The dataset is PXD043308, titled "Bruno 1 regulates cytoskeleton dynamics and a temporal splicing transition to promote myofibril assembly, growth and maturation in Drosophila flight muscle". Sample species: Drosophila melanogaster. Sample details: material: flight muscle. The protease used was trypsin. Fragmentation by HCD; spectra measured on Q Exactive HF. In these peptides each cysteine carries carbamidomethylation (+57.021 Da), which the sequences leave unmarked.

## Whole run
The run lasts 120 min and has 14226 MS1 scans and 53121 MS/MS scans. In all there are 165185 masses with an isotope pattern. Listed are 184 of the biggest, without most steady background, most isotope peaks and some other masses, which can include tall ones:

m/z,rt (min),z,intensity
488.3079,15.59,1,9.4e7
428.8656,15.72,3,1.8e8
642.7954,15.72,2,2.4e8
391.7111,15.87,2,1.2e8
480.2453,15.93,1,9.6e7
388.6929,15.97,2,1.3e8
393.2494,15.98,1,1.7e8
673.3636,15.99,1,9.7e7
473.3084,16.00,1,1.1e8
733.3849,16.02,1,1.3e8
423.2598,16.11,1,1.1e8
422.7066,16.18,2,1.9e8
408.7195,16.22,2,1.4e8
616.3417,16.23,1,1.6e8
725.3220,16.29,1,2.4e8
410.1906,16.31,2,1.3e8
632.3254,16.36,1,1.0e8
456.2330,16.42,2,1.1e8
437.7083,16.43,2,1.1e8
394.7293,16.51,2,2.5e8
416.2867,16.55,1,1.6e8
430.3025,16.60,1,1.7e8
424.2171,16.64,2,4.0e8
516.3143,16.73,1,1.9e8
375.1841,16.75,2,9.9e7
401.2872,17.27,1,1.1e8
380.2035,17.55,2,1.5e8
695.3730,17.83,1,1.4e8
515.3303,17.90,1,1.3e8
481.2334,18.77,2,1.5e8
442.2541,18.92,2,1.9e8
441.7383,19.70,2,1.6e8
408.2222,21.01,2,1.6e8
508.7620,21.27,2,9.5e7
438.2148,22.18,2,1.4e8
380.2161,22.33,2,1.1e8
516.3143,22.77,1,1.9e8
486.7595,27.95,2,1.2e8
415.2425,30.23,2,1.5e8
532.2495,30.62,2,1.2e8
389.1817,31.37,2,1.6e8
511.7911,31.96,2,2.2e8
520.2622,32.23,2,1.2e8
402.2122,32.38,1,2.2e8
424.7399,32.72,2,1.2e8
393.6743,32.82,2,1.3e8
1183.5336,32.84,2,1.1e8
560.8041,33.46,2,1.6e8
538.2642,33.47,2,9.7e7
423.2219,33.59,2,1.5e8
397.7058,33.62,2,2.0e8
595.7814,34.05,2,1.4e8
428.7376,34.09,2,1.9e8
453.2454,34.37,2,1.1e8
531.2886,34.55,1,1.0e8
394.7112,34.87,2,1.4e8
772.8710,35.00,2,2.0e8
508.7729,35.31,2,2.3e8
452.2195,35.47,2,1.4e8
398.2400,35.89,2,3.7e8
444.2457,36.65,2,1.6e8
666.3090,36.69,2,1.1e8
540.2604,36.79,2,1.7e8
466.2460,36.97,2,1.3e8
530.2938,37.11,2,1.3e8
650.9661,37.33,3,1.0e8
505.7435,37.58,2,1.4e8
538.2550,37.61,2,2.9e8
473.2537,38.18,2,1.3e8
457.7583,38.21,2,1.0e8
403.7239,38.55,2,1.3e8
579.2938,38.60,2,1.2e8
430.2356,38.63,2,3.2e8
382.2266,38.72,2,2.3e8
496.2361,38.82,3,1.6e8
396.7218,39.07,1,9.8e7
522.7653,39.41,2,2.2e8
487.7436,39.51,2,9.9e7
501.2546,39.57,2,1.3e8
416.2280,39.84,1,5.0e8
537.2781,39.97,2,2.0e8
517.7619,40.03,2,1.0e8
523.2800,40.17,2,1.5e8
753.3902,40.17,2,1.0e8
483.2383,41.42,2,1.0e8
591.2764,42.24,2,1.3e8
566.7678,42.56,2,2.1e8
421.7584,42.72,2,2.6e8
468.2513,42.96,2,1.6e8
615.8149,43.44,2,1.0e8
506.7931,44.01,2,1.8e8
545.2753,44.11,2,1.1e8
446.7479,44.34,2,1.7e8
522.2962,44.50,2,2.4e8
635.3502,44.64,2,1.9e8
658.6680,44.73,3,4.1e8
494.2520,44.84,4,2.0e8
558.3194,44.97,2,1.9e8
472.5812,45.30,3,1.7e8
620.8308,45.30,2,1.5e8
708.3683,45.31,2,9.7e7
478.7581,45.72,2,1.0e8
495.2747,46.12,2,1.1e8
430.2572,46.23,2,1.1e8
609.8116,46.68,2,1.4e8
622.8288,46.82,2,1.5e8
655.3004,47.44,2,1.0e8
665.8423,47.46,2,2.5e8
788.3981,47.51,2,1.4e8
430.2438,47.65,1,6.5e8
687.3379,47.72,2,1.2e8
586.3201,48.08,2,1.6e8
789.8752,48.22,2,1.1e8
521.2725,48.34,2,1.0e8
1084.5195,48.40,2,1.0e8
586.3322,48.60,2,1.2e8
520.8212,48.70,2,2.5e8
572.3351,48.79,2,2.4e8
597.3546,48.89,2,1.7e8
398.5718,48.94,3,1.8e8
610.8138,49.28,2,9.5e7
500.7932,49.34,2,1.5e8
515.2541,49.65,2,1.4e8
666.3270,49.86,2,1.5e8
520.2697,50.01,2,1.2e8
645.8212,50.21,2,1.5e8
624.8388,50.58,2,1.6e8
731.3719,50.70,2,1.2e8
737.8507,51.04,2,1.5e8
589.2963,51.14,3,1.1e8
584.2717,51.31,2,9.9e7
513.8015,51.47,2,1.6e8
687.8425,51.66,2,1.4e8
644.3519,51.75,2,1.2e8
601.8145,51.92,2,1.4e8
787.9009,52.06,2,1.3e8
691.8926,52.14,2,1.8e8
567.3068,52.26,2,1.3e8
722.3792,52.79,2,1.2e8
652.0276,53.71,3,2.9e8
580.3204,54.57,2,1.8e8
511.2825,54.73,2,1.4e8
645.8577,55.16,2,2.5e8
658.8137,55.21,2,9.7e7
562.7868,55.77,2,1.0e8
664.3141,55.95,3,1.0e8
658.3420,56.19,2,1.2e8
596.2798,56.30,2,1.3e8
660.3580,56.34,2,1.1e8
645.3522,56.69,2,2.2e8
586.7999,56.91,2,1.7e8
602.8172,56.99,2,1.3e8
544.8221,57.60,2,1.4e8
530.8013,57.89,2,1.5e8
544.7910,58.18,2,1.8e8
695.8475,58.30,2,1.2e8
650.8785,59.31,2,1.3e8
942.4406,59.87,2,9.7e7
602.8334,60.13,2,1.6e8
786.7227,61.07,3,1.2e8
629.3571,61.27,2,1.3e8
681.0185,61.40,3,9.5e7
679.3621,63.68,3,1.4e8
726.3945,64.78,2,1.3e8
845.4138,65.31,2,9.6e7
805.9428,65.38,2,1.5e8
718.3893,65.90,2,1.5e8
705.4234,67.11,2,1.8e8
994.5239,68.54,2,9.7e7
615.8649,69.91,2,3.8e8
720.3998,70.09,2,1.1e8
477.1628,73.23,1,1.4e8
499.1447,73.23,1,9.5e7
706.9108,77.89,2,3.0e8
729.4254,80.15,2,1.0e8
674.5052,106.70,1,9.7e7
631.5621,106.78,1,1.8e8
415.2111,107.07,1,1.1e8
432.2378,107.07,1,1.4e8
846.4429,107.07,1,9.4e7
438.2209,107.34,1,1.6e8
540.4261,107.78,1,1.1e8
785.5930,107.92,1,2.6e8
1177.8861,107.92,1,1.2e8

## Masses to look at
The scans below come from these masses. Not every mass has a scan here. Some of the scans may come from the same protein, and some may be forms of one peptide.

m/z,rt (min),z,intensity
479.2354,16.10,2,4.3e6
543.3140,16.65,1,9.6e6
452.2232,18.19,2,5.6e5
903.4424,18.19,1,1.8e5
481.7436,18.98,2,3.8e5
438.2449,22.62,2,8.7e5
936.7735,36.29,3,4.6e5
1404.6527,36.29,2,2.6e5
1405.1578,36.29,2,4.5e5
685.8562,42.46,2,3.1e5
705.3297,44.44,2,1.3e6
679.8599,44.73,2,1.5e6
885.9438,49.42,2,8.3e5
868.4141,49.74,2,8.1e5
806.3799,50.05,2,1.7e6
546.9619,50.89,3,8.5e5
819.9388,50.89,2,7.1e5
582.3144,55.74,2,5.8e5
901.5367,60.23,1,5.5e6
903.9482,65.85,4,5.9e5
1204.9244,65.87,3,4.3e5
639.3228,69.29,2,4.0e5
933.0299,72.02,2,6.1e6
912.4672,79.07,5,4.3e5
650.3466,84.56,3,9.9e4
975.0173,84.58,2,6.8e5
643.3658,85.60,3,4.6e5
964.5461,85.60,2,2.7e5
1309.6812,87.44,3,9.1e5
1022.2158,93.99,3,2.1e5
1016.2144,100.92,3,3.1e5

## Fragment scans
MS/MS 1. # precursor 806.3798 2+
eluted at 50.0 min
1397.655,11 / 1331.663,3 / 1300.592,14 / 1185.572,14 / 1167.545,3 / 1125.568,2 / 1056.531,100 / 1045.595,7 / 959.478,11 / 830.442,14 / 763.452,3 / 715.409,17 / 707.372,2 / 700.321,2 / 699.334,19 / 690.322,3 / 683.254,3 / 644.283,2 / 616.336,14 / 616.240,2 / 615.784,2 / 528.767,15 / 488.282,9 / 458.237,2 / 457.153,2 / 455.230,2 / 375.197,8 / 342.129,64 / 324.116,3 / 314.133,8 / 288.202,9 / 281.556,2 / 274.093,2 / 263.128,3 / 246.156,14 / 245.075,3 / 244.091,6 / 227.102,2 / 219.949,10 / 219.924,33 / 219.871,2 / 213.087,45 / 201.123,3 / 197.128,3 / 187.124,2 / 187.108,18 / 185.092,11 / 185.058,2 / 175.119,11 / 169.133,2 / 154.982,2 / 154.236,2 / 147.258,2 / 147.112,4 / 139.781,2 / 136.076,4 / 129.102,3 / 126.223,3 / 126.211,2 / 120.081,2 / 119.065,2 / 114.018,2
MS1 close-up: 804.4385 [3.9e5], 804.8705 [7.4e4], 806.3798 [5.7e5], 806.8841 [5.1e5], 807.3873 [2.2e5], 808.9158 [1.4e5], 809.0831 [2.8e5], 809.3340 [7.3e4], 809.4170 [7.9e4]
Peptide call: DVPDEPEDVQIEAR
Conf.: 99%
Other contenders: none
Fragment ions:
| m/z | ion |
|---|---|
| 169.133 | int. VP-CO |
| 175.119 | y1 |
| 185.092 | int. PD-CO |
| 187.108 | a2 |
| 197.128 | int. VP |
| 213.087 | int. PD |
| 227.102 | int. EP |
| 245.075 | int. DE |
| 246.156 | y2 |
| 324.116 | int. PDE-H2O |
| 342.129 | int. PDE |
| 375.197 | y3 |
| 488.282 | y4 |
| 528.767 | y9^2 |
| 616.336 | y5 |
| 683.254 | int. PDEPED |
| 690.322 | y12-H2O^2 |
| 699.334 | y12^2 |
| 715.409 | y6 |
| 830.442 | y7 |
| 959.478 | y8 |
| 1056.531 | y9 |
| 1185.572 | y10 |
| 1300.592 | y11 |
| 1397.655 | y12 |

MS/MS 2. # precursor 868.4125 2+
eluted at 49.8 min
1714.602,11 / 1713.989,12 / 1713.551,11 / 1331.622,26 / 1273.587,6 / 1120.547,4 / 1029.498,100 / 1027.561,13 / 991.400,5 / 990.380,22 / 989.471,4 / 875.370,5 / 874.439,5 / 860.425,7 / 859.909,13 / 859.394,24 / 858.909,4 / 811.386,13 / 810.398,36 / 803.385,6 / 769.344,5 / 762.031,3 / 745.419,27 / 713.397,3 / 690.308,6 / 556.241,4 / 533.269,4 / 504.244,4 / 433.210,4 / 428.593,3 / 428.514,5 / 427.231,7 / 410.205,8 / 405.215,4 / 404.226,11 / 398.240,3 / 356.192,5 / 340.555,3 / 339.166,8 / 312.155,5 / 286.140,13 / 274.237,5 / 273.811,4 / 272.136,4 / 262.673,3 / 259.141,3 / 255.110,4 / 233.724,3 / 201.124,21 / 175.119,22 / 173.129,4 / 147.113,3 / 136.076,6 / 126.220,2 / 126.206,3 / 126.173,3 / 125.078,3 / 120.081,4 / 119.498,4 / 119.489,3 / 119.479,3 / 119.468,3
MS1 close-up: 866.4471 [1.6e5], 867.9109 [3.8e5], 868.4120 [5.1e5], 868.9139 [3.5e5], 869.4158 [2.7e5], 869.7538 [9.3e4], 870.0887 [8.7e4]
Peptide call: DRQQSMEDLVEQTR isolated at M+1
Conf.: 99%
Other contenders: none
Fragment ions:
| m/z | ion |
|---|---|
| 175.119 | y1 |
| 255.110 | b2-NH3 |
| 259.141 | y2-NH3 |
| 272.136 | b2 |
| 404.226 | y3 |
| 533.269 | y4 |
| 745.419 | y6 |
| 810.398 | y13^2 |
| 858.909 | p-H2O^2 |
| 859.394 | p-NH3^2 |
| 875.370 | b7 |
| 1120.547 | y9 |

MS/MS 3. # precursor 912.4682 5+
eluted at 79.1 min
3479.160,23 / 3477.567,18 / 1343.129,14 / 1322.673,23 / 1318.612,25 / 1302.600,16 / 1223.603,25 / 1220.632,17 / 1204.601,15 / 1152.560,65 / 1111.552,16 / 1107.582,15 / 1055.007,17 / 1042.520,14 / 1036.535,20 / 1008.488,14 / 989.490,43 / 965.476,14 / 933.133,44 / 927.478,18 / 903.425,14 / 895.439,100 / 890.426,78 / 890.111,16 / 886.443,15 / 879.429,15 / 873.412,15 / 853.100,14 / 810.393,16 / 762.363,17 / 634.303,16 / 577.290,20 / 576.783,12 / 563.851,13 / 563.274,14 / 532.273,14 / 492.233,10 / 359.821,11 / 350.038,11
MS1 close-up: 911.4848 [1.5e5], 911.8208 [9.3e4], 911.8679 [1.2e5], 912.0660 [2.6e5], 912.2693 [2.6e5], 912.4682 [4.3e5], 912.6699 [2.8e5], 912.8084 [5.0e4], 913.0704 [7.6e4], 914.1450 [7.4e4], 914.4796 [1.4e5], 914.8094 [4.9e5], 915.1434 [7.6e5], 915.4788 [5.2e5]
Peptide call: LNALHEQLQSVHVYDEHIAQTEQLLITLNSQVQQAAEESK isolated at M+3
Conf.: 30%
Other contenders: LN(deam)ALHEQLQSVHVYDEHIAQTEQLLITLNSQVQQAAEESK isolated at M+2 30%; LNALHEQLQ(deam)SVHVYDEHIAQTEQLLITLNSQVQQAAEESK isolated at M+2 5%; LNALHEQLQSVHVYDEHIAQ(deam)TEQLLITLNSQVQQAAEESK isolated at M+2 5%
Fragment ions under the best match:
| m/z | ion |
|---|---|
| 492.233 | y4 |
| 563.274 | y5 |
| 634.303 | y6 |
| 762.363 | y7 |
| 890.426 | y8 |
| 895.439 | b23^3 |
| 933.133 | b24^3 |
| 989.490 | y9 |
| 1204.601 | y11 |
| 1318.612 | y12 |

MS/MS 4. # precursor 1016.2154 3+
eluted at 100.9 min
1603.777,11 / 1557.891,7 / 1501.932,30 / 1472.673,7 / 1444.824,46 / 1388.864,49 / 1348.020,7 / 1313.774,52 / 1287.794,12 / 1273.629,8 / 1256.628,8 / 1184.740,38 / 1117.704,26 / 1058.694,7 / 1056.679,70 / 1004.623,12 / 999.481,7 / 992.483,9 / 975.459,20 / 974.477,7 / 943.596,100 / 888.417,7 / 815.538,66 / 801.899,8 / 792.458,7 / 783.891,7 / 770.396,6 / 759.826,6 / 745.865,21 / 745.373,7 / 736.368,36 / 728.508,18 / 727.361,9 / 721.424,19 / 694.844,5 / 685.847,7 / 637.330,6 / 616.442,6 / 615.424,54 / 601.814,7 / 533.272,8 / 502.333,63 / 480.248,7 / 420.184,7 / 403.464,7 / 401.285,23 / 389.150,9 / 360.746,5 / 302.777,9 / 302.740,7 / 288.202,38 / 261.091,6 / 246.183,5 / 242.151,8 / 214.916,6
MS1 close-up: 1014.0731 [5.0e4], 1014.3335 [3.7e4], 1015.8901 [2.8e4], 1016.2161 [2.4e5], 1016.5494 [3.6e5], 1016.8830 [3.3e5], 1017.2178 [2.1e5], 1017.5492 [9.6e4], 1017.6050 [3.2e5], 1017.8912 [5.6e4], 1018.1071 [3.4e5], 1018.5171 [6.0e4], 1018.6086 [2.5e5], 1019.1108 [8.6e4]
Peptide call: QLQSHPDVSPLADTLMEQLQSIITILR
Conf.: 99%
Other contenders: none
Fragment ions:
| m/z | ion |
|---|---|
| 242.151 | b2 |
| 261.091 | int. ME |
| 288.202 | y2 |
| 389.150 | int. MEQ |
| 401.285 | y3 |
| 502.333 | y4 |
| 601.814 | b11^2 |
| 615.424 | y5 |
| 637.330 | b12^2 |
| 685.847 | b13-H2O^2 |
| 694.844 | b13^2 |
| 728.508 | y6 |
| 736.368 | b14-H2O^2 |
| 745.373 | b14^2 |
| 801.899 | b15^2 |
| 815.538 | y7 |
| 888.417 | b8-NH3 |
| 943.596 | y8 |
| 974.477 | b9-H2O |
| 975.459 | b9-NH3 |
| 992.483 | b9 |
| 1056.679 | y9 |
| 1184.740 | y10 |
| 1256.628 | b12-NH3 |
| 1313.774 | y11 |
| 1444.824 | y12 |
| 1557.891 | y13 |

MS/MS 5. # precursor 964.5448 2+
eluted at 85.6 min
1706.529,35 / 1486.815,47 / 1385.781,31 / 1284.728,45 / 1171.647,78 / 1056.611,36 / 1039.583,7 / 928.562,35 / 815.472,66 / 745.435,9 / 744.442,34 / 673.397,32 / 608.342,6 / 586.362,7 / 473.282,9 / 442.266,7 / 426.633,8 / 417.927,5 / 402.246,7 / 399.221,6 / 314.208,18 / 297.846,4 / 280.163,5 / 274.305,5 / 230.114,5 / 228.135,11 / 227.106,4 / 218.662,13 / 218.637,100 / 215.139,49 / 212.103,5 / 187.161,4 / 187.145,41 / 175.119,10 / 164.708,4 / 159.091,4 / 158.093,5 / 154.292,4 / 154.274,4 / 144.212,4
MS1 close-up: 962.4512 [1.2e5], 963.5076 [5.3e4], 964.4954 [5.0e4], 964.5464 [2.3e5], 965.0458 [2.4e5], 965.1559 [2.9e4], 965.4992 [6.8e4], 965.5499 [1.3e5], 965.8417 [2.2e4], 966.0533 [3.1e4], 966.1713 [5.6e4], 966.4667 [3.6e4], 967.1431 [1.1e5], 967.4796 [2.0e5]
Peptide call: TLVQTTIDQLAASLAQVR
Conf.: 99%
Other contenders: none
Fragment ions:
| m/z | ion |
|---|---|
| 158.093 | y1-NH3 |
| 175.119 | y1 |
| 187.145 | a2 |
| 212.103 | int. QT-H2O |
| 215.139 | b2 |
| 228.135 | int. VQ |
| 230.114 | int. QT |
| 314.208 | b3 |
| 402.246 | y3 |
| 442.266 | b4 |
| 473.282 | y4 |
| 586.362 | y5 |
| 673.397 | y6 |
| 744.442 | y7 |
| 815.472 | y8 |
| 928.562 | y9 |
| 1039.583 | y10-NH3 |
| 1056.611 | y10 |
| 1171.647 | y11 |
| 1284.728 | y12 |
| 1385.781 | y13 |
| 1486.815 | y14 |

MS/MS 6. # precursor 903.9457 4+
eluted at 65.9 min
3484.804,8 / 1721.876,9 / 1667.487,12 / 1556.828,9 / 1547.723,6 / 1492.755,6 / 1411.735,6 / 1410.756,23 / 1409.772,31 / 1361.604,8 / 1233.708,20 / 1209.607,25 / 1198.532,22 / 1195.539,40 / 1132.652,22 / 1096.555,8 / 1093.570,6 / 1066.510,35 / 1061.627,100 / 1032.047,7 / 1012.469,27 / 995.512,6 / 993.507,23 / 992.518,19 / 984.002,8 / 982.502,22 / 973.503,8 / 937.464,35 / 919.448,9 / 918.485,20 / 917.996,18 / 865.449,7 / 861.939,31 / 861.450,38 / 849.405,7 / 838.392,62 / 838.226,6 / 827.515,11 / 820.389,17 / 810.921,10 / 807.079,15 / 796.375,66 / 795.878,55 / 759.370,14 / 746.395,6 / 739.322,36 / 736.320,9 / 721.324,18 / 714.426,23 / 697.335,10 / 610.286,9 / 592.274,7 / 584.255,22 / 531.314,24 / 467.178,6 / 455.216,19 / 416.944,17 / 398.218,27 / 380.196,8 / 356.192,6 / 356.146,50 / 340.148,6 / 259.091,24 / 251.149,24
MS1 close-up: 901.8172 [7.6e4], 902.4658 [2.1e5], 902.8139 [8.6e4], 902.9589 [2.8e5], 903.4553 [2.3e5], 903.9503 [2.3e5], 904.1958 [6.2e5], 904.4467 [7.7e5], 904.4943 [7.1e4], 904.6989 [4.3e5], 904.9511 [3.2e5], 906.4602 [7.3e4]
Peptide call: EHITEEVVEEPEEVEITEEETAPHINVNIVR
Conf.: 99%
Other contenders: none
Fragment ions:
| m/z | ion |
|---|---|
| 251.149 | int. HI |
| 259.091 | int. EE |
| 356.146 | int. EEP |
| 380.196 | b3 |
| 455.216 | int. VEEP |
| 531.314 | y9^2 |
| 584.255 | int. PEEVE |
| 592.274 | b5-H2O |
| 610.286 | b5 |
| 714.426 | y6 |
| 721.324 | b6-H2O |
| 739.322 | b6 |
| 746.395 | y13^2 |
| 810.921 | y14^2 |
| 820.389 | b7-H2O |
| 827.515 | y7 |
| 838.392 | b7 |
| 861.450 | y15^2 |
| 917.996 | y16^2 |
| 919.448 | b8-H2O |
| 937.464 | b8 |
| 973.503 | y17-H2O^2 |
| 982.502 | y17^2 |
| 1032.047 | y18^2 |
| 1061.627 | y9 |
| 1066.510 | b9 |
| 1096.555 | y19^2 |
| 1132.652 | y10 |
| 1195.539 | b10 |
| 1209.607 | y21^2 |
| 1233.708 | y11 |
| 1547.723 | b27-H2O^2 |
| 1721.876 | y15 |
Likely interfering peptide: IFGEYWYLGNSESSR, 2+, precursor 904.42. Ions: y7 736.320, y8 849.405, y9 1012.469, y11 1361.604

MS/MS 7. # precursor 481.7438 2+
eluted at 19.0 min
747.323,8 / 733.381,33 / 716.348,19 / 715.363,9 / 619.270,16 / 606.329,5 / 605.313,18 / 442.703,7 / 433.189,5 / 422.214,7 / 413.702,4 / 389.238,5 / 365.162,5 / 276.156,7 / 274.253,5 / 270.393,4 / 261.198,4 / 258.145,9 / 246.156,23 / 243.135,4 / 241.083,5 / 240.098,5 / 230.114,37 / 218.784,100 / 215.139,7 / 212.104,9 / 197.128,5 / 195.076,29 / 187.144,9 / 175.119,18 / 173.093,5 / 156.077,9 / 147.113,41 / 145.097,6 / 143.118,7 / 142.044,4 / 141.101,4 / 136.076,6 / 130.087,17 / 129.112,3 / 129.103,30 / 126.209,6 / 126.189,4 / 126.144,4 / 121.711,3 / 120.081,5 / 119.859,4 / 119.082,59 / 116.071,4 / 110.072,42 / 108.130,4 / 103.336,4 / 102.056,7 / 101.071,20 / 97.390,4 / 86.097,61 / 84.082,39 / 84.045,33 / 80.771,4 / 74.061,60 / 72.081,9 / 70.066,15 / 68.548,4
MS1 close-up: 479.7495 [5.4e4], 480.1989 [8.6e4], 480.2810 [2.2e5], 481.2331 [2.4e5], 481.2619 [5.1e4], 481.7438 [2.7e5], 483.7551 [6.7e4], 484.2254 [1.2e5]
Peptide call: TQQSELEK
Conf.: 99%
Other contenders: none
Fragment ions:
| m/z | ion |
|---|---|
| 74.061 | a1 |
| 84.045 | immonium E-H2O |
| 84.082 | immonium K-NH3 |
| 86.097 | immonium L/I |
| 101.071 | immonium Q |
| 102.056 | immonium E |
| 129.103 | y1-H2O |
| 130.087 | y1-NH3 |
| 147.113 | y1 |
| 212.104 | b2-H2O |
| 230.114 | b2 |
| 258.145 | y2-H2O |
| 276.156 | y2 |
| 389.238 | y3 |
| 422.214 | y7-H2O^2 |
| 605.313 | y5 |
| 715.363 | y6-H2O |
| 716.348 | y6-NH3 |
| 733.381 | y6 |

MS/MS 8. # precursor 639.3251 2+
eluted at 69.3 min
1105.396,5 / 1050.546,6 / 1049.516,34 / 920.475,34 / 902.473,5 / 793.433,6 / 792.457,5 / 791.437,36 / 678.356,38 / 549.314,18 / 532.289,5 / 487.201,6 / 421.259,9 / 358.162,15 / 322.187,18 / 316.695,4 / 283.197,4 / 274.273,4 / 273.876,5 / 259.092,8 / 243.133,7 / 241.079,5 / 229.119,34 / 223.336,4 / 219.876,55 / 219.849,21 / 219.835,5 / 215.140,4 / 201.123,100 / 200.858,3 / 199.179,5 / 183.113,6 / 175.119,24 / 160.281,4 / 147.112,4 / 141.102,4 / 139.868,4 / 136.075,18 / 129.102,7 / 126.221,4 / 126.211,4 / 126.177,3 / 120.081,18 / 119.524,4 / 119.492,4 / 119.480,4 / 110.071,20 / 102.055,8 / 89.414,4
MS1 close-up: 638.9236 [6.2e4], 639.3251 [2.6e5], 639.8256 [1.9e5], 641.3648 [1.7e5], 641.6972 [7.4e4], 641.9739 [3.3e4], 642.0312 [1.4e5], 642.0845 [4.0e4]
Peptide call: DLEEIEQVFR
Conf.: 99%
Other contenders: none
Fragment ions:
| m/z | ion |
|---|---|
| 102.055 | immonium E |
| 120.081 | immonium F |
| 175.119 | y1 |
| 201.123 | a2 |
| 215.140 | int. LE-CO |
| 229.119 | b2 |
| 241.079 | int. EE-H2O |
| 243.133 | int. LE |
| 259.092 | int. EE |
| 322.187 | y2 |
| 358.162 | b3 |
| 421.259 | y3 |
| 487.201 | b4 |
| 532.289 | y4-NH3 |
| 549.314 | y4 |
| 678.356 | y5 |
| 791.437 | y6 |
| 902.473 | y7-H2O |
| 920.475 | y7 |
| 1049.516 | y8 |

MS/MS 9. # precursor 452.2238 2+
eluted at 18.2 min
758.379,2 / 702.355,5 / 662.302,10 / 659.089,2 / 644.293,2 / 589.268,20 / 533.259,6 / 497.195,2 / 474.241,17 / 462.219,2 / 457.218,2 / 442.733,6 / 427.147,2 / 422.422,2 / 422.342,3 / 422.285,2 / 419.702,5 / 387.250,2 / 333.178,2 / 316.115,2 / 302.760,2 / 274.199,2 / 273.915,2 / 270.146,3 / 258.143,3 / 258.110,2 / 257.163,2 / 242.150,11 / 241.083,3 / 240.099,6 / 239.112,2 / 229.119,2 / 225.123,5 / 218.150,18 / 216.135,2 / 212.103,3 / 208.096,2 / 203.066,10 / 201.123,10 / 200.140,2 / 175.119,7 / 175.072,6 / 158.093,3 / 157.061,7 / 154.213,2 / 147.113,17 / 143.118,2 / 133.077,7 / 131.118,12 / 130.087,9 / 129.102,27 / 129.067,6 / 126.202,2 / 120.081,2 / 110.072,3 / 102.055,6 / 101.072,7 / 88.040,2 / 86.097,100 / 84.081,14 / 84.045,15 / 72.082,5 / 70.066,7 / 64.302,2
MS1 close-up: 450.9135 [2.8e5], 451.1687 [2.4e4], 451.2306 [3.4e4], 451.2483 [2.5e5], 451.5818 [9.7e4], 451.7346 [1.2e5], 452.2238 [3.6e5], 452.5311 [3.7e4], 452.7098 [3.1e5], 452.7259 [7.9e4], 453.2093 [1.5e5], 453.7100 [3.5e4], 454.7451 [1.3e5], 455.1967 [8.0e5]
Peptide call: LQEAEDAK
Conf.: 99%
Other contenders: none
Fragment ions:
| m/z | ion |
|---|---|
| 84.045 | immonium E-H2O |
| 84.081 | immonium K-NH3 |
| 86.097 | immonium L/I |
| 88.040 | immonium D |
| 101.072 | immonium Q |
| 102.055 | immonium E |
| 129.102 | y1-H2O |
| 130.087 | y1-NH3 |
| 147.113 | y1 |
| 200.140 | y2-H2O |
| 201.123 | y2-NH3 |
| 218.150 | y2 |
| 225.123 | b2-NH3 |
| 240.099 | int. QE-H2O |
| 242.150 | b2 |
| 258.110 | int. QE |
| 316.115 | int. AED |
| 333.178 | y3 |
| 462.219 | y4 |
| 533.259 | y5 |
| 644.293 | y6-H2O |
| 662.302 | y6 |

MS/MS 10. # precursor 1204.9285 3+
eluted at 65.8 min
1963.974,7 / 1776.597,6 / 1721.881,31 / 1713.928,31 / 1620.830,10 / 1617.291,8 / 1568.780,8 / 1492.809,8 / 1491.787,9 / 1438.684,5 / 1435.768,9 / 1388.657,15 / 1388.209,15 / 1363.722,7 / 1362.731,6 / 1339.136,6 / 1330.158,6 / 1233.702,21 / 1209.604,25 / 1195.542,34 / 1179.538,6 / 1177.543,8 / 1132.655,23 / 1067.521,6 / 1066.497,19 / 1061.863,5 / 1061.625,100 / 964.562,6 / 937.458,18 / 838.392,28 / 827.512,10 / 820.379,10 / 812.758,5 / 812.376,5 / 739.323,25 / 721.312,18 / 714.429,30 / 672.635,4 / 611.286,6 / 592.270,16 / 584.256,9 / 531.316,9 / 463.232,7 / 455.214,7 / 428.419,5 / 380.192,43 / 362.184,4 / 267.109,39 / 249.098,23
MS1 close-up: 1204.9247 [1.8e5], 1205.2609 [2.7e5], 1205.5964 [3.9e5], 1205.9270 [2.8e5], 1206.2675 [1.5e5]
Same neutral mass as scan 6, in a different charge state and at about the same time. The peaks in common include scan 6's y6, y7, y9, y9^2, y10, y11, y15 and y21^2.
Peptide call: EHITEEVVEEPEEVEITEEETAPHINVNIVR
Conf.: 99%
Other contenders: none
Fragment ions:
| m/z | ion |
|---|---|
| 249.098 | b2-H2O |
| 267.109 | b2 |
| 362.184 | b3-H2O |
| 380.192 | b3 |
| 455.214 | int. VEEP |
| 463.232 | b4-H2O |
| 531.316 | y9^2 |
| 584.256 | int. PEEVE |
| 592.270 | b5-H2O |
| 714.429 | y6 |
| 721.312 | b6-H2O |
| 739.323 | b6 |
| 820.379 | b7-H2O |
| 827.512 | y7 |
| 838.392 | b7 |
| 937.458 | b8 |
| 964.562 | y8 |
| 1061.625 | y9 |
| 1066.497 | b9 |
| 1132.655 | y10 |
| 1177.543 | b10-H2O |
| 1195.542 | b10 |
| 1209.604 | y21^2 |
| 1233.702 | y11 |
| 1330.158 | y23-NH3^2 |
| 1362.731 | y12 |
| 1388.209 | y24^2 |
| 1491.787 | y13 |
| 1617.291 | y28^2 |
| 1620.830 | y14 |
| 1721.881 | y15 |
| 1963.974 | y17 |

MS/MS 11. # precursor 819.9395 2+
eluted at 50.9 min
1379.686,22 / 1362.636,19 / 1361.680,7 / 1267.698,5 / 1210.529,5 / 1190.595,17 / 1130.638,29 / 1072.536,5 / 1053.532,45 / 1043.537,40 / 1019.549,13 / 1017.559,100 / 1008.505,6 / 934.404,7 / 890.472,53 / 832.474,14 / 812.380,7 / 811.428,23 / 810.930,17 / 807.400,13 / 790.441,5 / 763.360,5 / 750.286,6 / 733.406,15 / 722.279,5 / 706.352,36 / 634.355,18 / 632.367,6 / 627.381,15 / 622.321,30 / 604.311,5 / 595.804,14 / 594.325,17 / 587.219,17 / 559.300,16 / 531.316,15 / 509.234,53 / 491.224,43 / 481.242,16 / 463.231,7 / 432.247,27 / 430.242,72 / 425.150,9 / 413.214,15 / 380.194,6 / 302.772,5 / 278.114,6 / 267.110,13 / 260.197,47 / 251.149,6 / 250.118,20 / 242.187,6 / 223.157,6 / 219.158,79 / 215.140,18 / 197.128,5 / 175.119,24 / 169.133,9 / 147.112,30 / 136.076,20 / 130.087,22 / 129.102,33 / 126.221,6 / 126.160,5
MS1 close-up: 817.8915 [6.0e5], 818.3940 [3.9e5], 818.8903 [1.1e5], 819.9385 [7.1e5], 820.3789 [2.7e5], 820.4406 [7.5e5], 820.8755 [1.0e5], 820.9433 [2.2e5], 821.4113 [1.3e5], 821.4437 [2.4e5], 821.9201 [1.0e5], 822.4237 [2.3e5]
Peptide call: ELEHIGQVTTVGDLK
Conf.: 99%
Other contenders: none
Fragment ions:
| m/z | ion |
|---|---|
| 129.102 | y1-H2O |
| 130.087 | y1-NH3 |
| 147.112 | y1 |
| 215.140 | a2 |
| 223.157 | int. HI-CO |
| 242.187 | y2-H2O |
| 251.149 | int. HI |
| 260.197 | y2 |
| 267.110 | int. EH |
| 380.194 | int. LEH |
| 432.247 | y4 |
| 481.242 | a4 |
| 491.224 | b4-H2O |
| 509.234 | b4 |
| 531.316 | y5 |
| 594.325 | a5 |
| 595.804 | b11-NH3^2 |
| 604.311 | b11^2 |
| 622.321 | b5 |
| 632.367 | y6 |
| 634.355 | y12^2 |
| 733.406 | y7 |
| 807.400 | b7 |
| 810.930 | p-H2O^2 |
| 811.428 | p-NH3^2 |
| 832.474 | y8 |
| 1017.559 | y10 |
| 1130.638 | y11 |
| 1190.595 | b11-NH3 |
| 1267.698 | y12 |
| 1361.680 | b13-H2O |
| 1362.636 | b13-NH3 |
| 1379.686 | b13 |
Likely interfering peptide: NYGDHYAIFEPGTR, 2+, precursor 820.38. Ions: y1 175.119, b2 278.114, y4 430.242, b5 587.219, y6 706.352, b6 750.286, y8 890.472, b8 934.404, y9 1053.532

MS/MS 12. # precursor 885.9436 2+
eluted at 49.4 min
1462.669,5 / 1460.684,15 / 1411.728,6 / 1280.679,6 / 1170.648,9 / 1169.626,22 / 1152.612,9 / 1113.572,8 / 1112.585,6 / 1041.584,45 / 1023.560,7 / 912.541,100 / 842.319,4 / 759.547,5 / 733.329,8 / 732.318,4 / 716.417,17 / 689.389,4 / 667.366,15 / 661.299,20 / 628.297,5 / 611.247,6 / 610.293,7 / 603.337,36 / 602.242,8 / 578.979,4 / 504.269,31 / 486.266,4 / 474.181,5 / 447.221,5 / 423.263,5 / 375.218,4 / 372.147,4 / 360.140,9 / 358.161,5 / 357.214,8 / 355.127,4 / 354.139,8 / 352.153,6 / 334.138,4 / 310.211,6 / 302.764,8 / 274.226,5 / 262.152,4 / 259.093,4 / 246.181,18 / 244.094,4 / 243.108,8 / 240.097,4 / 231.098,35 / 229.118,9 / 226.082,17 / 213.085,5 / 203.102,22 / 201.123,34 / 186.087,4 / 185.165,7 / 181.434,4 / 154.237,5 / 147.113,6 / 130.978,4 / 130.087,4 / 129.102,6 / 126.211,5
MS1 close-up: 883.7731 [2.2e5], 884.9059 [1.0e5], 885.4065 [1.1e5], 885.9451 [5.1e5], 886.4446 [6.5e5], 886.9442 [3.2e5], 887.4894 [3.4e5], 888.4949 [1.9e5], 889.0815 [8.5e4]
Peptide call: TEENQQEPVIVEEVK
Conf.: 99%
Other contenders: none
Fragment ions:
| m/z | ion |
|---|---|
| 129.102 | y1-H2O |
| 130.087 | y1-NH3 |
| 147.113 | y1 |
| 201.123 | int. VE-CO |
| 203.102 | a2 |
| 213.085 | b2-H2O |
| 226.082 | int. EN-H2O |
| 229.118 | int. VE |
| 231.098 | b2 |
| 243.108 | int. NQ |
| 244.094 | int. EN |
| 246.181 | y2 |
| 259.093 | int. EE |
| 310.211 | int. PVI |
| 357.214 | y3-H2O |
| 358.161 | int. VEE |
| 360.140 | b3 |
| 375.218 | y3 |
| 474.181 | b4 |
| 504.269 | y4 |
| 602.242 | b5 |
| 603.337 | y5 |
| 667.366 | int. PVIVEE |
| 716.417 | y6 |
| 842.319 | b7-NH3 |
| 912.541 | y8 |
| 1023.560 | y9-H2O |
| 1041.584 | y9 |
| 1152.612 | y10-NH3 |
| 1169.626 | y10 |
| 1280.679 | y11-NH3 |
| 1411.728 | y12 |

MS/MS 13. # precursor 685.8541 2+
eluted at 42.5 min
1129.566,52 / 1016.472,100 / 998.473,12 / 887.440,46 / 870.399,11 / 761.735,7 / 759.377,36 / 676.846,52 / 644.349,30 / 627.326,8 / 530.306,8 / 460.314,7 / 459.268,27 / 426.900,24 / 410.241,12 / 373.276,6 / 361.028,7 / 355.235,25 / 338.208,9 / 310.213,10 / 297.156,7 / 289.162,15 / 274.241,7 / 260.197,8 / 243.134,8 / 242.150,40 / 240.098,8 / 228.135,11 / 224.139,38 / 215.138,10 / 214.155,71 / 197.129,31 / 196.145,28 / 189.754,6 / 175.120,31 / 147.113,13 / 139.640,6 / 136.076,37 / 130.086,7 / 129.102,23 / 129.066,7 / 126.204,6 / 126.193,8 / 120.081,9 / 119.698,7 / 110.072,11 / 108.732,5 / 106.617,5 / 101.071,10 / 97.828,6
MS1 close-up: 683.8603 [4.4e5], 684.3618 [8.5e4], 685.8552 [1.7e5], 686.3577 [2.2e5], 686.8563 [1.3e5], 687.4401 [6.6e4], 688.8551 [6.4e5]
Peptide call: QLIEQDNAGLNR
Conf.: 99%
Other contenders: none
Fragment ions:
| m/z | ion |
|---|---|
| 101.071 | a1 |
| 129.066 | int. AG |
| 175.120 | y1 |
| 214.155 | a2 |
| 215.138 | int. IE-CO |
| 224.139 | b2-H2O |
| 228.135 | int. LN |
| 242.150 | b2 |
| 243.134 | int. IE |
| 289.162 | y2 |
| 338.208 | b3-NH3 |
| 355.235 | b3 |
| 459.268 | y4 |
| 530.306 | y5 |
| 627.326 | y6-NH3 |
| 644.349 | y6 |
| 676.846 | p-H2O^2 |
| 759.377 | y7 |
| 887.440 | y8 |
| 998.473 | y9-H2O |
| 1016.472 | y9 |
| 1129.566 | y10 |

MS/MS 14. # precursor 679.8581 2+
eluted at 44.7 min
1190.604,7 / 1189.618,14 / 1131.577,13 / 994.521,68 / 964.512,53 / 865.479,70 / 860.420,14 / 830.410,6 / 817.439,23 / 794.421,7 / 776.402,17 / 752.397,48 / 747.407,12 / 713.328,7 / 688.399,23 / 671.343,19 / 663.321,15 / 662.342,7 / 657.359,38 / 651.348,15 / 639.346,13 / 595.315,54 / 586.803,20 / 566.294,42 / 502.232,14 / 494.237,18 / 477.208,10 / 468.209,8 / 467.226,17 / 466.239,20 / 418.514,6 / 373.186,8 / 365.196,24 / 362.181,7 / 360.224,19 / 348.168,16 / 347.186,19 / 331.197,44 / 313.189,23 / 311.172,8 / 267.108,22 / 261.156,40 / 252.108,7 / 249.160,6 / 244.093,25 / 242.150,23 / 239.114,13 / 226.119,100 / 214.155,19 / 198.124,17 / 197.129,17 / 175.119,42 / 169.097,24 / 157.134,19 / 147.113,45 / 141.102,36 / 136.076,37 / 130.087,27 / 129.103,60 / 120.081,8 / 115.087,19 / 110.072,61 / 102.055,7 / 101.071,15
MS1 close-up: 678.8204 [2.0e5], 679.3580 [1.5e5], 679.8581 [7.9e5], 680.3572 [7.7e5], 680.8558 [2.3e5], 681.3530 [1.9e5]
Peptide call: INHEITAIYER
Conf.: 99%
Other contenders: none
Fragment ions:
| m/z | ion |
|---|---|
| 102.055 | immonium E |
| 110.072 | immonium H |
| 136.076 | immonium Y |
| 175.119 | y1 |
| 347.186 | b3-H2O |
| 348.168 | b3-NH3 |
| 365.196 | b3 |
| 466.239 | a4 |
| 467.226 | y3 |
| 477.208 | b4-NH3 |
| 494.237 | b4 |
| 566.294 | y9^2 |
| 651.348 | y5 |
| 671.343 | p-NH3^2 |
| 752.397 | y6 |
| 865.479 | y7 |
| 994.521 | y8 |
| 1131.577 | y9 |

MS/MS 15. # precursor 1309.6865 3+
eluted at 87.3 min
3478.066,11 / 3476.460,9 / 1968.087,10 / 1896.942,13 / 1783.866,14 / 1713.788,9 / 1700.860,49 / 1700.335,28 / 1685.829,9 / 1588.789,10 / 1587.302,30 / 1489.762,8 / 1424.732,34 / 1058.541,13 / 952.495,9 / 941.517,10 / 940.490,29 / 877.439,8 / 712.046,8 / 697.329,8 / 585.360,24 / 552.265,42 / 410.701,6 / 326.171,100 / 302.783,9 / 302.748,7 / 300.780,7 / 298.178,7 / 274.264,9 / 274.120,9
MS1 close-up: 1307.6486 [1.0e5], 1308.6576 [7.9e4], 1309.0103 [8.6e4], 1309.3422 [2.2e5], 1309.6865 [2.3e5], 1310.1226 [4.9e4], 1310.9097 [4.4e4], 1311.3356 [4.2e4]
Peptide call: SLPVEPEPVEPELEEVAIAIVEQTEEKPEEPVIEK isolated at M+2
Conf.: 60%
Other contenders: none
Fragment ions:
| m/z | ion |
|---|---|
| 298.178 | b3 |
| 552.265 | int. PVEPE |
| 585.360 | y5 |
| 697.329 | int. PELEEV |
| 940.490 | y8 |
| 1424.732 | y25^2 |
| 1587.302 | y28^2 |
| 1700.335 | y30^2 |
| 1783.866 | y15 |
| 1896.942 | y16 |

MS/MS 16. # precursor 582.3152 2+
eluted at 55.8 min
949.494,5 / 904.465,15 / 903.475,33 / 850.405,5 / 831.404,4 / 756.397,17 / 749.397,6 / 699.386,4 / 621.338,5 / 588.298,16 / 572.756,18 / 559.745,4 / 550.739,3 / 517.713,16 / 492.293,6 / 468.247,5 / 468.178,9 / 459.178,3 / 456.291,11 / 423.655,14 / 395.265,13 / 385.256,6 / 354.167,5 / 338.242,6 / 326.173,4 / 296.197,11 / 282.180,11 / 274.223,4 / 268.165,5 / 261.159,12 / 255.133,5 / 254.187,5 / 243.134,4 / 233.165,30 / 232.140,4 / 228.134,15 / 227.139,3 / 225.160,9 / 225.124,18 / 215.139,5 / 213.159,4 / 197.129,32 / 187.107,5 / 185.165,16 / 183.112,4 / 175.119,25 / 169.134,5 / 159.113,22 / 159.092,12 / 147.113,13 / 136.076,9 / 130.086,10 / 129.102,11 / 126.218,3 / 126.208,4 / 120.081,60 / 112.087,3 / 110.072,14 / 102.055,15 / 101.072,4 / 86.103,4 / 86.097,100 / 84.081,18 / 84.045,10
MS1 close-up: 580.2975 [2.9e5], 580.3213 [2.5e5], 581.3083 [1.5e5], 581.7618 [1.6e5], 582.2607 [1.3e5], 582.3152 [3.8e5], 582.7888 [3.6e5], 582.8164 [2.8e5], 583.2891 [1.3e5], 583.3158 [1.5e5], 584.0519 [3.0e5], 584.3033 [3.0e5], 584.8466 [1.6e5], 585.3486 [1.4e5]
Peptide call: IFFGNEAPIR
Conf.: 99%
Other contenders: none
Fragment ions:
| m/z | ion |
|---|---|
| 84.045 | immonium E-H2O |
| 86.097 | immonium L/I |
| 102.055 | immonium E |
| 112.087 | immonium R-NH3 |
| 120.081 | immonium F |
| 175.119 | y1 |
| 233.165 | a2 |
| 261.159 | b2 |
| 282.180 | int. API |
| 385.256 | y3 |
| 456.291 | y4 |
| 699.386 | y6 |
| 756.397 | y7 |
| 903.475 | y8 |

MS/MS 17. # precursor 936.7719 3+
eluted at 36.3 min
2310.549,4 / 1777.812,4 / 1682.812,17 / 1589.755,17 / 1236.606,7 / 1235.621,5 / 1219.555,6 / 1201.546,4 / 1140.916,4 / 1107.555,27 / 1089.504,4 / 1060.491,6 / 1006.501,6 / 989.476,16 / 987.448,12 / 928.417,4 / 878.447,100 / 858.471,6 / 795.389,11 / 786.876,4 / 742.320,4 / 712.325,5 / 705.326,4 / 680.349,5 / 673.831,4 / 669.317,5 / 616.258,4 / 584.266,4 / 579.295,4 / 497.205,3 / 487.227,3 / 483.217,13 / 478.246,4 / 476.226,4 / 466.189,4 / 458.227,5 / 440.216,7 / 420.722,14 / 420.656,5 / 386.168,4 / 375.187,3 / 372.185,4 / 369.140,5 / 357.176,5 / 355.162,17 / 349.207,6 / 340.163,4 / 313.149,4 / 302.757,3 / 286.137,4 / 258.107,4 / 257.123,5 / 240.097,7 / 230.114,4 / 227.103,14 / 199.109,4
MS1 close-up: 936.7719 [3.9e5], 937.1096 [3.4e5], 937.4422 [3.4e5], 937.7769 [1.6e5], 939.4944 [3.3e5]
Peptide call: TTTATTQEQEQPEQQTQPTTTETTK
Conf.: 90%
Other contenders: none
Fragment ions:
| m/z | ion |
|---|---|
| 199.109 | int. PT |
| 227.103 | int. PE |
| 230.114 | int. TQ |
| 240.097 | int. QE-H2O |
| 257.123 | int. QQ |
| 258.107 | int. QE |
| 286.137 | b3-H2O |
| 349.207 | y3 |
| 355.162 | int. EQP |
| 357.176 | b4-H2O |
| 375.187 | b4 |
| 386.168 | int. QEQ |
| 458.227 | b5-H2O |
| 476.226 | b5 |
| 478.246 | y4 |
| 483.217 | int. QEQP |
| 579.295 | y5 |
| 584.266 | int. PEQQT |
| 673.831 | y12-NH3^2 |
| 680.349 | y6 |
| 712.325 | int. PEQQTQ |
| 786.876 | y14-NH3^2 |
| 795.389 | y14^2 |
| 878.447 | y8 |
| 989.476 | y9-NH3 |
| 1006.501 | y9 |
| 1107.555 | y10 |
| 1201.546 | b11-H2O |
| 1219.555 | b11 |
| 1235.621 | y11 |
| 1589.755 | y14 |

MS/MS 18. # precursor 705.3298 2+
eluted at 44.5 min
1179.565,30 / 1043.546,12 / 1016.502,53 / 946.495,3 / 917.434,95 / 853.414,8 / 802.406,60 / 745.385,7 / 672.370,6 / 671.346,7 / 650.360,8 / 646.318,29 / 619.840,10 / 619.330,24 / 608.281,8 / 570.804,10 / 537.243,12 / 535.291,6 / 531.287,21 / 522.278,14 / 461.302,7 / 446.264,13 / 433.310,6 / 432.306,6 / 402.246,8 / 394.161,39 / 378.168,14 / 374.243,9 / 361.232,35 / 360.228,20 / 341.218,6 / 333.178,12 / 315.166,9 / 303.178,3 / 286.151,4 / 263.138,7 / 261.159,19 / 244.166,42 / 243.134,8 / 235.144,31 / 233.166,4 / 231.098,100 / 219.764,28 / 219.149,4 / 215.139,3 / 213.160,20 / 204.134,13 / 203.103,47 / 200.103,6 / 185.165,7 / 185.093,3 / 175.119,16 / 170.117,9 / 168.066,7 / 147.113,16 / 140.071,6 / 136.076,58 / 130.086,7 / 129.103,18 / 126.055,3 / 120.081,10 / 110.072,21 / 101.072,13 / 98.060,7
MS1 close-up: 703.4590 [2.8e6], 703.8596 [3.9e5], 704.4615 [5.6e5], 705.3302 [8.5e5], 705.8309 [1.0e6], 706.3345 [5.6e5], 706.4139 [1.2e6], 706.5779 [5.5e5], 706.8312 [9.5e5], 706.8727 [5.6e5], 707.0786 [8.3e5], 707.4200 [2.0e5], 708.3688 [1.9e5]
Peptide call: TEYVDGVDEVQR
Conf.: 99%
Other contenders: none
Fragment ions:
| m/z | ion |
|---|---|
| 101.072 | immonium Q |
| 136.076 | immonium Y |
| 175.119 | y1 |
| 203.103 | a2 |
| 231.098 | b2 |
| 235.144 | int. YV-CO |
| 263.138 | int. YV |
| 286.151 | y2-NH3 |
| 303.178 | y2 |
| 378.168 | int. YVD |
| 394.161 | b3 |
| 402.246 | y3 |
| 531.287 | y4 |
| 646.318 | y5 |
| 745.385 | y6 |
| 802.406 | y7 |
| 917.434 | y8 |
| 1016.502 | y9 |
| 1179.565 | y10 |

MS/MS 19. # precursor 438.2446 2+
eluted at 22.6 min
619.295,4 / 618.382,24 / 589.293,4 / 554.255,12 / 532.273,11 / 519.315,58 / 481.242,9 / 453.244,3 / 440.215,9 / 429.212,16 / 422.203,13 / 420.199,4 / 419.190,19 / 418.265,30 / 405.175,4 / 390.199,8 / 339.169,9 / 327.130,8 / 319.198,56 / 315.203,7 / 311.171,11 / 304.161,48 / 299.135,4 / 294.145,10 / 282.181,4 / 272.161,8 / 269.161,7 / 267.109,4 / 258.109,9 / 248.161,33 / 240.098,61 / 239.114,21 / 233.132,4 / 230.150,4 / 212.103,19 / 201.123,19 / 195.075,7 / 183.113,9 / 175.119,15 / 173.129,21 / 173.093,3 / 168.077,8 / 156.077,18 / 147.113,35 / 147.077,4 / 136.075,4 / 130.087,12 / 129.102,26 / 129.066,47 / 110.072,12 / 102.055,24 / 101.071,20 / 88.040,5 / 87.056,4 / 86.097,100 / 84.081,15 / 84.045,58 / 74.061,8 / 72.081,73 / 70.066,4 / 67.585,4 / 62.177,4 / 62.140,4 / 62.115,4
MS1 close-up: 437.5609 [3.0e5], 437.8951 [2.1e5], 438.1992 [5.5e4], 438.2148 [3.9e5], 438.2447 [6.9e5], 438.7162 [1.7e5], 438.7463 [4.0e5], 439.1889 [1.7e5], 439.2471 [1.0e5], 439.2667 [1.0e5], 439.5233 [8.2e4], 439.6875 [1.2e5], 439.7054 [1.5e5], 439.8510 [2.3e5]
Peptide call: EQVTVATK
Conf.: 99%
Other contenders: none
Fragment ions:
| m/z | ion |
|---|---|
| 72.081 | immonium V |
| 74.061 | immonium T |
| 84.045 | immonium E-H2O |
| 84.081 | immonium K-NH3 |
| 101.071 | immonium Q |
| 102.055 | a1 |
| 129.102 | y1-H2O |
| 130.087 | y1-NH3 |
| 147.113 | y1 |
| 173.093 | int. AT |
| 201.123 | y4-NH3^2 |
| 230.150 | y2-H2O |
| 240.098 | b2-H2O |
| 248.161 | y2 |
| 258.109 | b2 |
| 272.161 | int. TVA |
| 319.198 | y3 |
| 339.169 | b3-H2O |
| 418.265 | y4 |
| 440.215 | b4-H2O |
| 519.315 | y5 |
| 618.382 | y6 |

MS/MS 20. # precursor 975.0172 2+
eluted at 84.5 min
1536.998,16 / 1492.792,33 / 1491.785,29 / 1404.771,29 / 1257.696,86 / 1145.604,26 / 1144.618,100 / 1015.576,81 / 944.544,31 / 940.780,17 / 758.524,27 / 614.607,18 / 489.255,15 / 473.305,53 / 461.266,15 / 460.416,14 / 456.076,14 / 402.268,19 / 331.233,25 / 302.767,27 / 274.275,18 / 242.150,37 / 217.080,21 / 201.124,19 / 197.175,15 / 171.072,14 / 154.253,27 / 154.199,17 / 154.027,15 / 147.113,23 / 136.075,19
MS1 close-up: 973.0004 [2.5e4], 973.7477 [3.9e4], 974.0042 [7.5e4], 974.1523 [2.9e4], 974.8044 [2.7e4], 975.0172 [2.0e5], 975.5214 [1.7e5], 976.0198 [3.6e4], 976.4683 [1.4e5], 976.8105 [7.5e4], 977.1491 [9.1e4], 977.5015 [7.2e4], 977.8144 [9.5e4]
Peptide call: TDIQSFLEAEQTLAAALK
Conf.: 99%
Other contenders: none
Fragment ions:
| m/z | ion |
|---|---|
| 147.113 | y1 |
| 217.080 | b2 |
| 242.150 | int. IQ |
| 331.233 | y3 |
| 402.268 | y4 |
| 473.305 | y5 |
| 944.544 | y9 |
| 1015.576 | y10 |
| 1144.618 | y11 |
| 1257.696 | y12 |
| 1404.771 | y13 |
| 1491.785 | y14 |
| 1492.792 | y14 iso1 |

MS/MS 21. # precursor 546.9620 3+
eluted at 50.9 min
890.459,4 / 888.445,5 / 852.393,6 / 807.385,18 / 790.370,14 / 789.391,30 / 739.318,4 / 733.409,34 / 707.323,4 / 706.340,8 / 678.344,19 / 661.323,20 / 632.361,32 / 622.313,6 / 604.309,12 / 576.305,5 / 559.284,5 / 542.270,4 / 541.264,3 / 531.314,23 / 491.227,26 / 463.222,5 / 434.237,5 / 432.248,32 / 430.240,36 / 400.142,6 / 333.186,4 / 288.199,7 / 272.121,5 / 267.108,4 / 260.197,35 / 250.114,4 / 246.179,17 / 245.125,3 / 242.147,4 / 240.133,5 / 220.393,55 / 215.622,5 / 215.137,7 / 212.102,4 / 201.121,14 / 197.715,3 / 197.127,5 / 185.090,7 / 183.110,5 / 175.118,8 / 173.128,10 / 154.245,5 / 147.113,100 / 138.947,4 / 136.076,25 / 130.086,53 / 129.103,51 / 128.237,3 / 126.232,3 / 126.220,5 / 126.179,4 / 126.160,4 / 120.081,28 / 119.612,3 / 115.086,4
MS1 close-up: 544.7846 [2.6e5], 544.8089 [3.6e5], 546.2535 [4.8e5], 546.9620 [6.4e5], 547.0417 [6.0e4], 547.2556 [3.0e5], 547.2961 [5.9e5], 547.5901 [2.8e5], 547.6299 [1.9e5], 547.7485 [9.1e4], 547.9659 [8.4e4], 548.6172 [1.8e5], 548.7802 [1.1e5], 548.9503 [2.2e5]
The same neutral mass as scan 11, at another charge and at about the same time. Shared peaks include that scan's b5, y1, y2, y4, y5, y6 and y7.
Peptide call: ELEHIGQVTTVGDLK
Conf.: 99%
Other contenders: none
Fragment ions:
| m/z | ion |
|---|---|
| 129.103 | y1-H2O |
| 130.086 | y1-NH3 |
| 147.113 | y1 |
| 173.128 | int. VT-CO |
| 201.121 | int. VT |
| 215.137 | a2 |
| 260.197 | y2 |
| 267.108 | int. EH |
| 272.121 | int. VGD |
| 432.248 | y4 |
| 491.227 | b4-H2O |
| 531.314 | y5 |
| 622.313 | b5 |
| 632.361 | y6 |
| 661.323 | b6-H2O |
| 733.409 | y7 |
| 789.391 | b7-H2O |
| 790.370 | b7-NH3 |
| 888.445 | b8-H2O |

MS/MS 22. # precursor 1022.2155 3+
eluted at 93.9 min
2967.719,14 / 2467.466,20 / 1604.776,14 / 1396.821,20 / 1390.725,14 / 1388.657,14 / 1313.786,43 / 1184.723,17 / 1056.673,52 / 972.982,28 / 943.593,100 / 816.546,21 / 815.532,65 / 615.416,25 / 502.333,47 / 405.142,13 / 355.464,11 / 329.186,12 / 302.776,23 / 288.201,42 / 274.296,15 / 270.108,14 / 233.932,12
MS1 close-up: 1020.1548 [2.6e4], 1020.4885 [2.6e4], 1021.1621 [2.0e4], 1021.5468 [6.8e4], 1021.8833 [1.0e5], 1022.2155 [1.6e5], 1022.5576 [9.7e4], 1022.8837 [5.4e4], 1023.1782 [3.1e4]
Peptide call: QLQSHPDVSPLADTLM(ox)EQLQSIITILR isolated at M+2
Conf.: 90%
Other contenders: none
Fragment ions:
| m/z | ion |
|---|---|
| 288.201 | y2 |
| 405.142 | int. M(ox)EQ |
| 502.333 | y4 |
| 615.416 | y5 |
| 815.532 | y7 |
| 943.593 | y8 |
| 1056.673 | y9 |
| 1184.723 | y10 |
| 1313.786 | y11 |

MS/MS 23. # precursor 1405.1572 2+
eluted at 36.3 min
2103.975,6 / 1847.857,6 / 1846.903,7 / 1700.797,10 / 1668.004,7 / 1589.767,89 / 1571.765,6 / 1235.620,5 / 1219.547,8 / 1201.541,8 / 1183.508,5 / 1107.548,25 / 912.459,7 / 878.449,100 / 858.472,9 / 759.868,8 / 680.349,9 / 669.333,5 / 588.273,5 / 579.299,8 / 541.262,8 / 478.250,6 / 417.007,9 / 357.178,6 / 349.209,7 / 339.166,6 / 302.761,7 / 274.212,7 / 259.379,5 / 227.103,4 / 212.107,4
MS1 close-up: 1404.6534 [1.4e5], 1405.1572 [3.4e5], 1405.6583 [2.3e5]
Peptide call: TTTATTQEQEQPEQQTQPTTTETTK isolated at M+1
Conf.: 90%
Other contenders: none
Fragment ions:
| m/z | ion |
|---|---|
| 227.103 | int. PE |
| 349.209 | y3 |
| 357.178 | b4-H2O |
| 478.250 | y4 |
| 579.299 | y5 |
| 680.349 | y6 |
| 878.449 | y8 |
| 1107.548 | y10 |
| 1201.541 | b11-H2O |
| 1219.547 | b11 |
| 1235.620 | y11 |
| 1571.765 | y14-H2O |
| 1589.767 | y14 |
| 1700.797 | y15-NH3 |
| 2103.975 | y18 |

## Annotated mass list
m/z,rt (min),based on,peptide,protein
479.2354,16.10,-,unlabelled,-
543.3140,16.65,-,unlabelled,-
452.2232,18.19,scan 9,LQEAEDAK,Msp300
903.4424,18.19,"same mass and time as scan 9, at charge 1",LQEAEDAK,Msp300
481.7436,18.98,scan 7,TQQSELEK,Msp300
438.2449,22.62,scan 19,EQVTVATK,Msp300
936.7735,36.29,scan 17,TTTATTQEQEQPEQQTQPTTTETTK,Msp300
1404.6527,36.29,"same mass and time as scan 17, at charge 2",TTTATTQEQEQPEQQTQPTTTETTK,Msp300
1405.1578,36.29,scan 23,TTTATTQEQEQPEQQTQPTTTETTK isolated at M+1,Msp300
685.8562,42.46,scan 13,QLIEQDNAGLNR,Msp300
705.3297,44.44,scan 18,TEYVDGVDEVQR,Msp300
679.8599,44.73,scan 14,INHEITAIYER,Msp300
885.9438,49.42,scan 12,TEENQQEPVIVEEVK,Msp300
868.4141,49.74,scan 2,DRQQSMEDLVEQTR isolated at M+1,Msp300
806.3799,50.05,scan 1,DVPDEPEDVQIEAR,Msp300
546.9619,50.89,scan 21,ELEHIGQVTTVGDLK,Msp300
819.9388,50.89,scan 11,ELEHIGQVTTVGDLK,Msp300
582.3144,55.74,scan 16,IFFGNEAPIR,Msp300
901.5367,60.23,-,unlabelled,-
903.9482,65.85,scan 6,EHITEEVVEEPEEVEITEEETAPHINVNIVR,Msp300
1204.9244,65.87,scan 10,EHITEEVVEEPEEVEITEEETAPHINVNIVR,Msp300
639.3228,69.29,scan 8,DLEEIEQVFR,Msp300
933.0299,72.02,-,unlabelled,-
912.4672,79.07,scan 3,LNALHEQLQSVHVYDEHIAQTEQLLITLNSQVQQAAEESK isolated at M+3 (only a guess),"Msp300, if the peptide is right"
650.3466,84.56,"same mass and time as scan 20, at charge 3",TDIQSFLEAEQTLAAALK,Msp300
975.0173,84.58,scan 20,TDIQSFLEAEQTLAAALK,Msp300
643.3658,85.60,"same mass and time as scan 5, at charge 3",TLVQTTIDQLAASLAQVR,Msp300
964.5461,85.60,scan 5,TLVQTTIDQLAASLAQVR,Msp300
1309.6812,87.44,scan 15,SLPVEPEPVEPELEEVAIAIVEQTEEKPEEPVIEK isolated at M+2 (uncertain),"Msp300, if the peptide is right"
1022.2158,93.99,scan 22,QLQSHPDVSPLADTLM(ox)EQLQSIITILR isolated at M+2,Msp300
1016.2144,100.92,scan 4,QLQSHPDVSPLADTLMEQLQSIITILR,Msp300

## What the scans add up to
- Scans 1, 2, 4, 5, 6, 7, 8, 9, 10, 11, 12, 13, 14, 16, 17, 18, 19, 20, 21, 22 and 23: 17 peptides of Muscle-specific protein 300 kDa (Msp300, M9MRD1). These scans cover residues 7600-7609, 7655-7662, 7738-7749, 7880-7889, 7991-8002, 8028-8038, 8060-8077, 8154-8168, 8171-8178, 8504-8552, 8696-8709, 8905-8935, 8990-9014, 9208-9225 and 9261-9275 of its 12345 residues. Scans 3 and 15 may belong here too.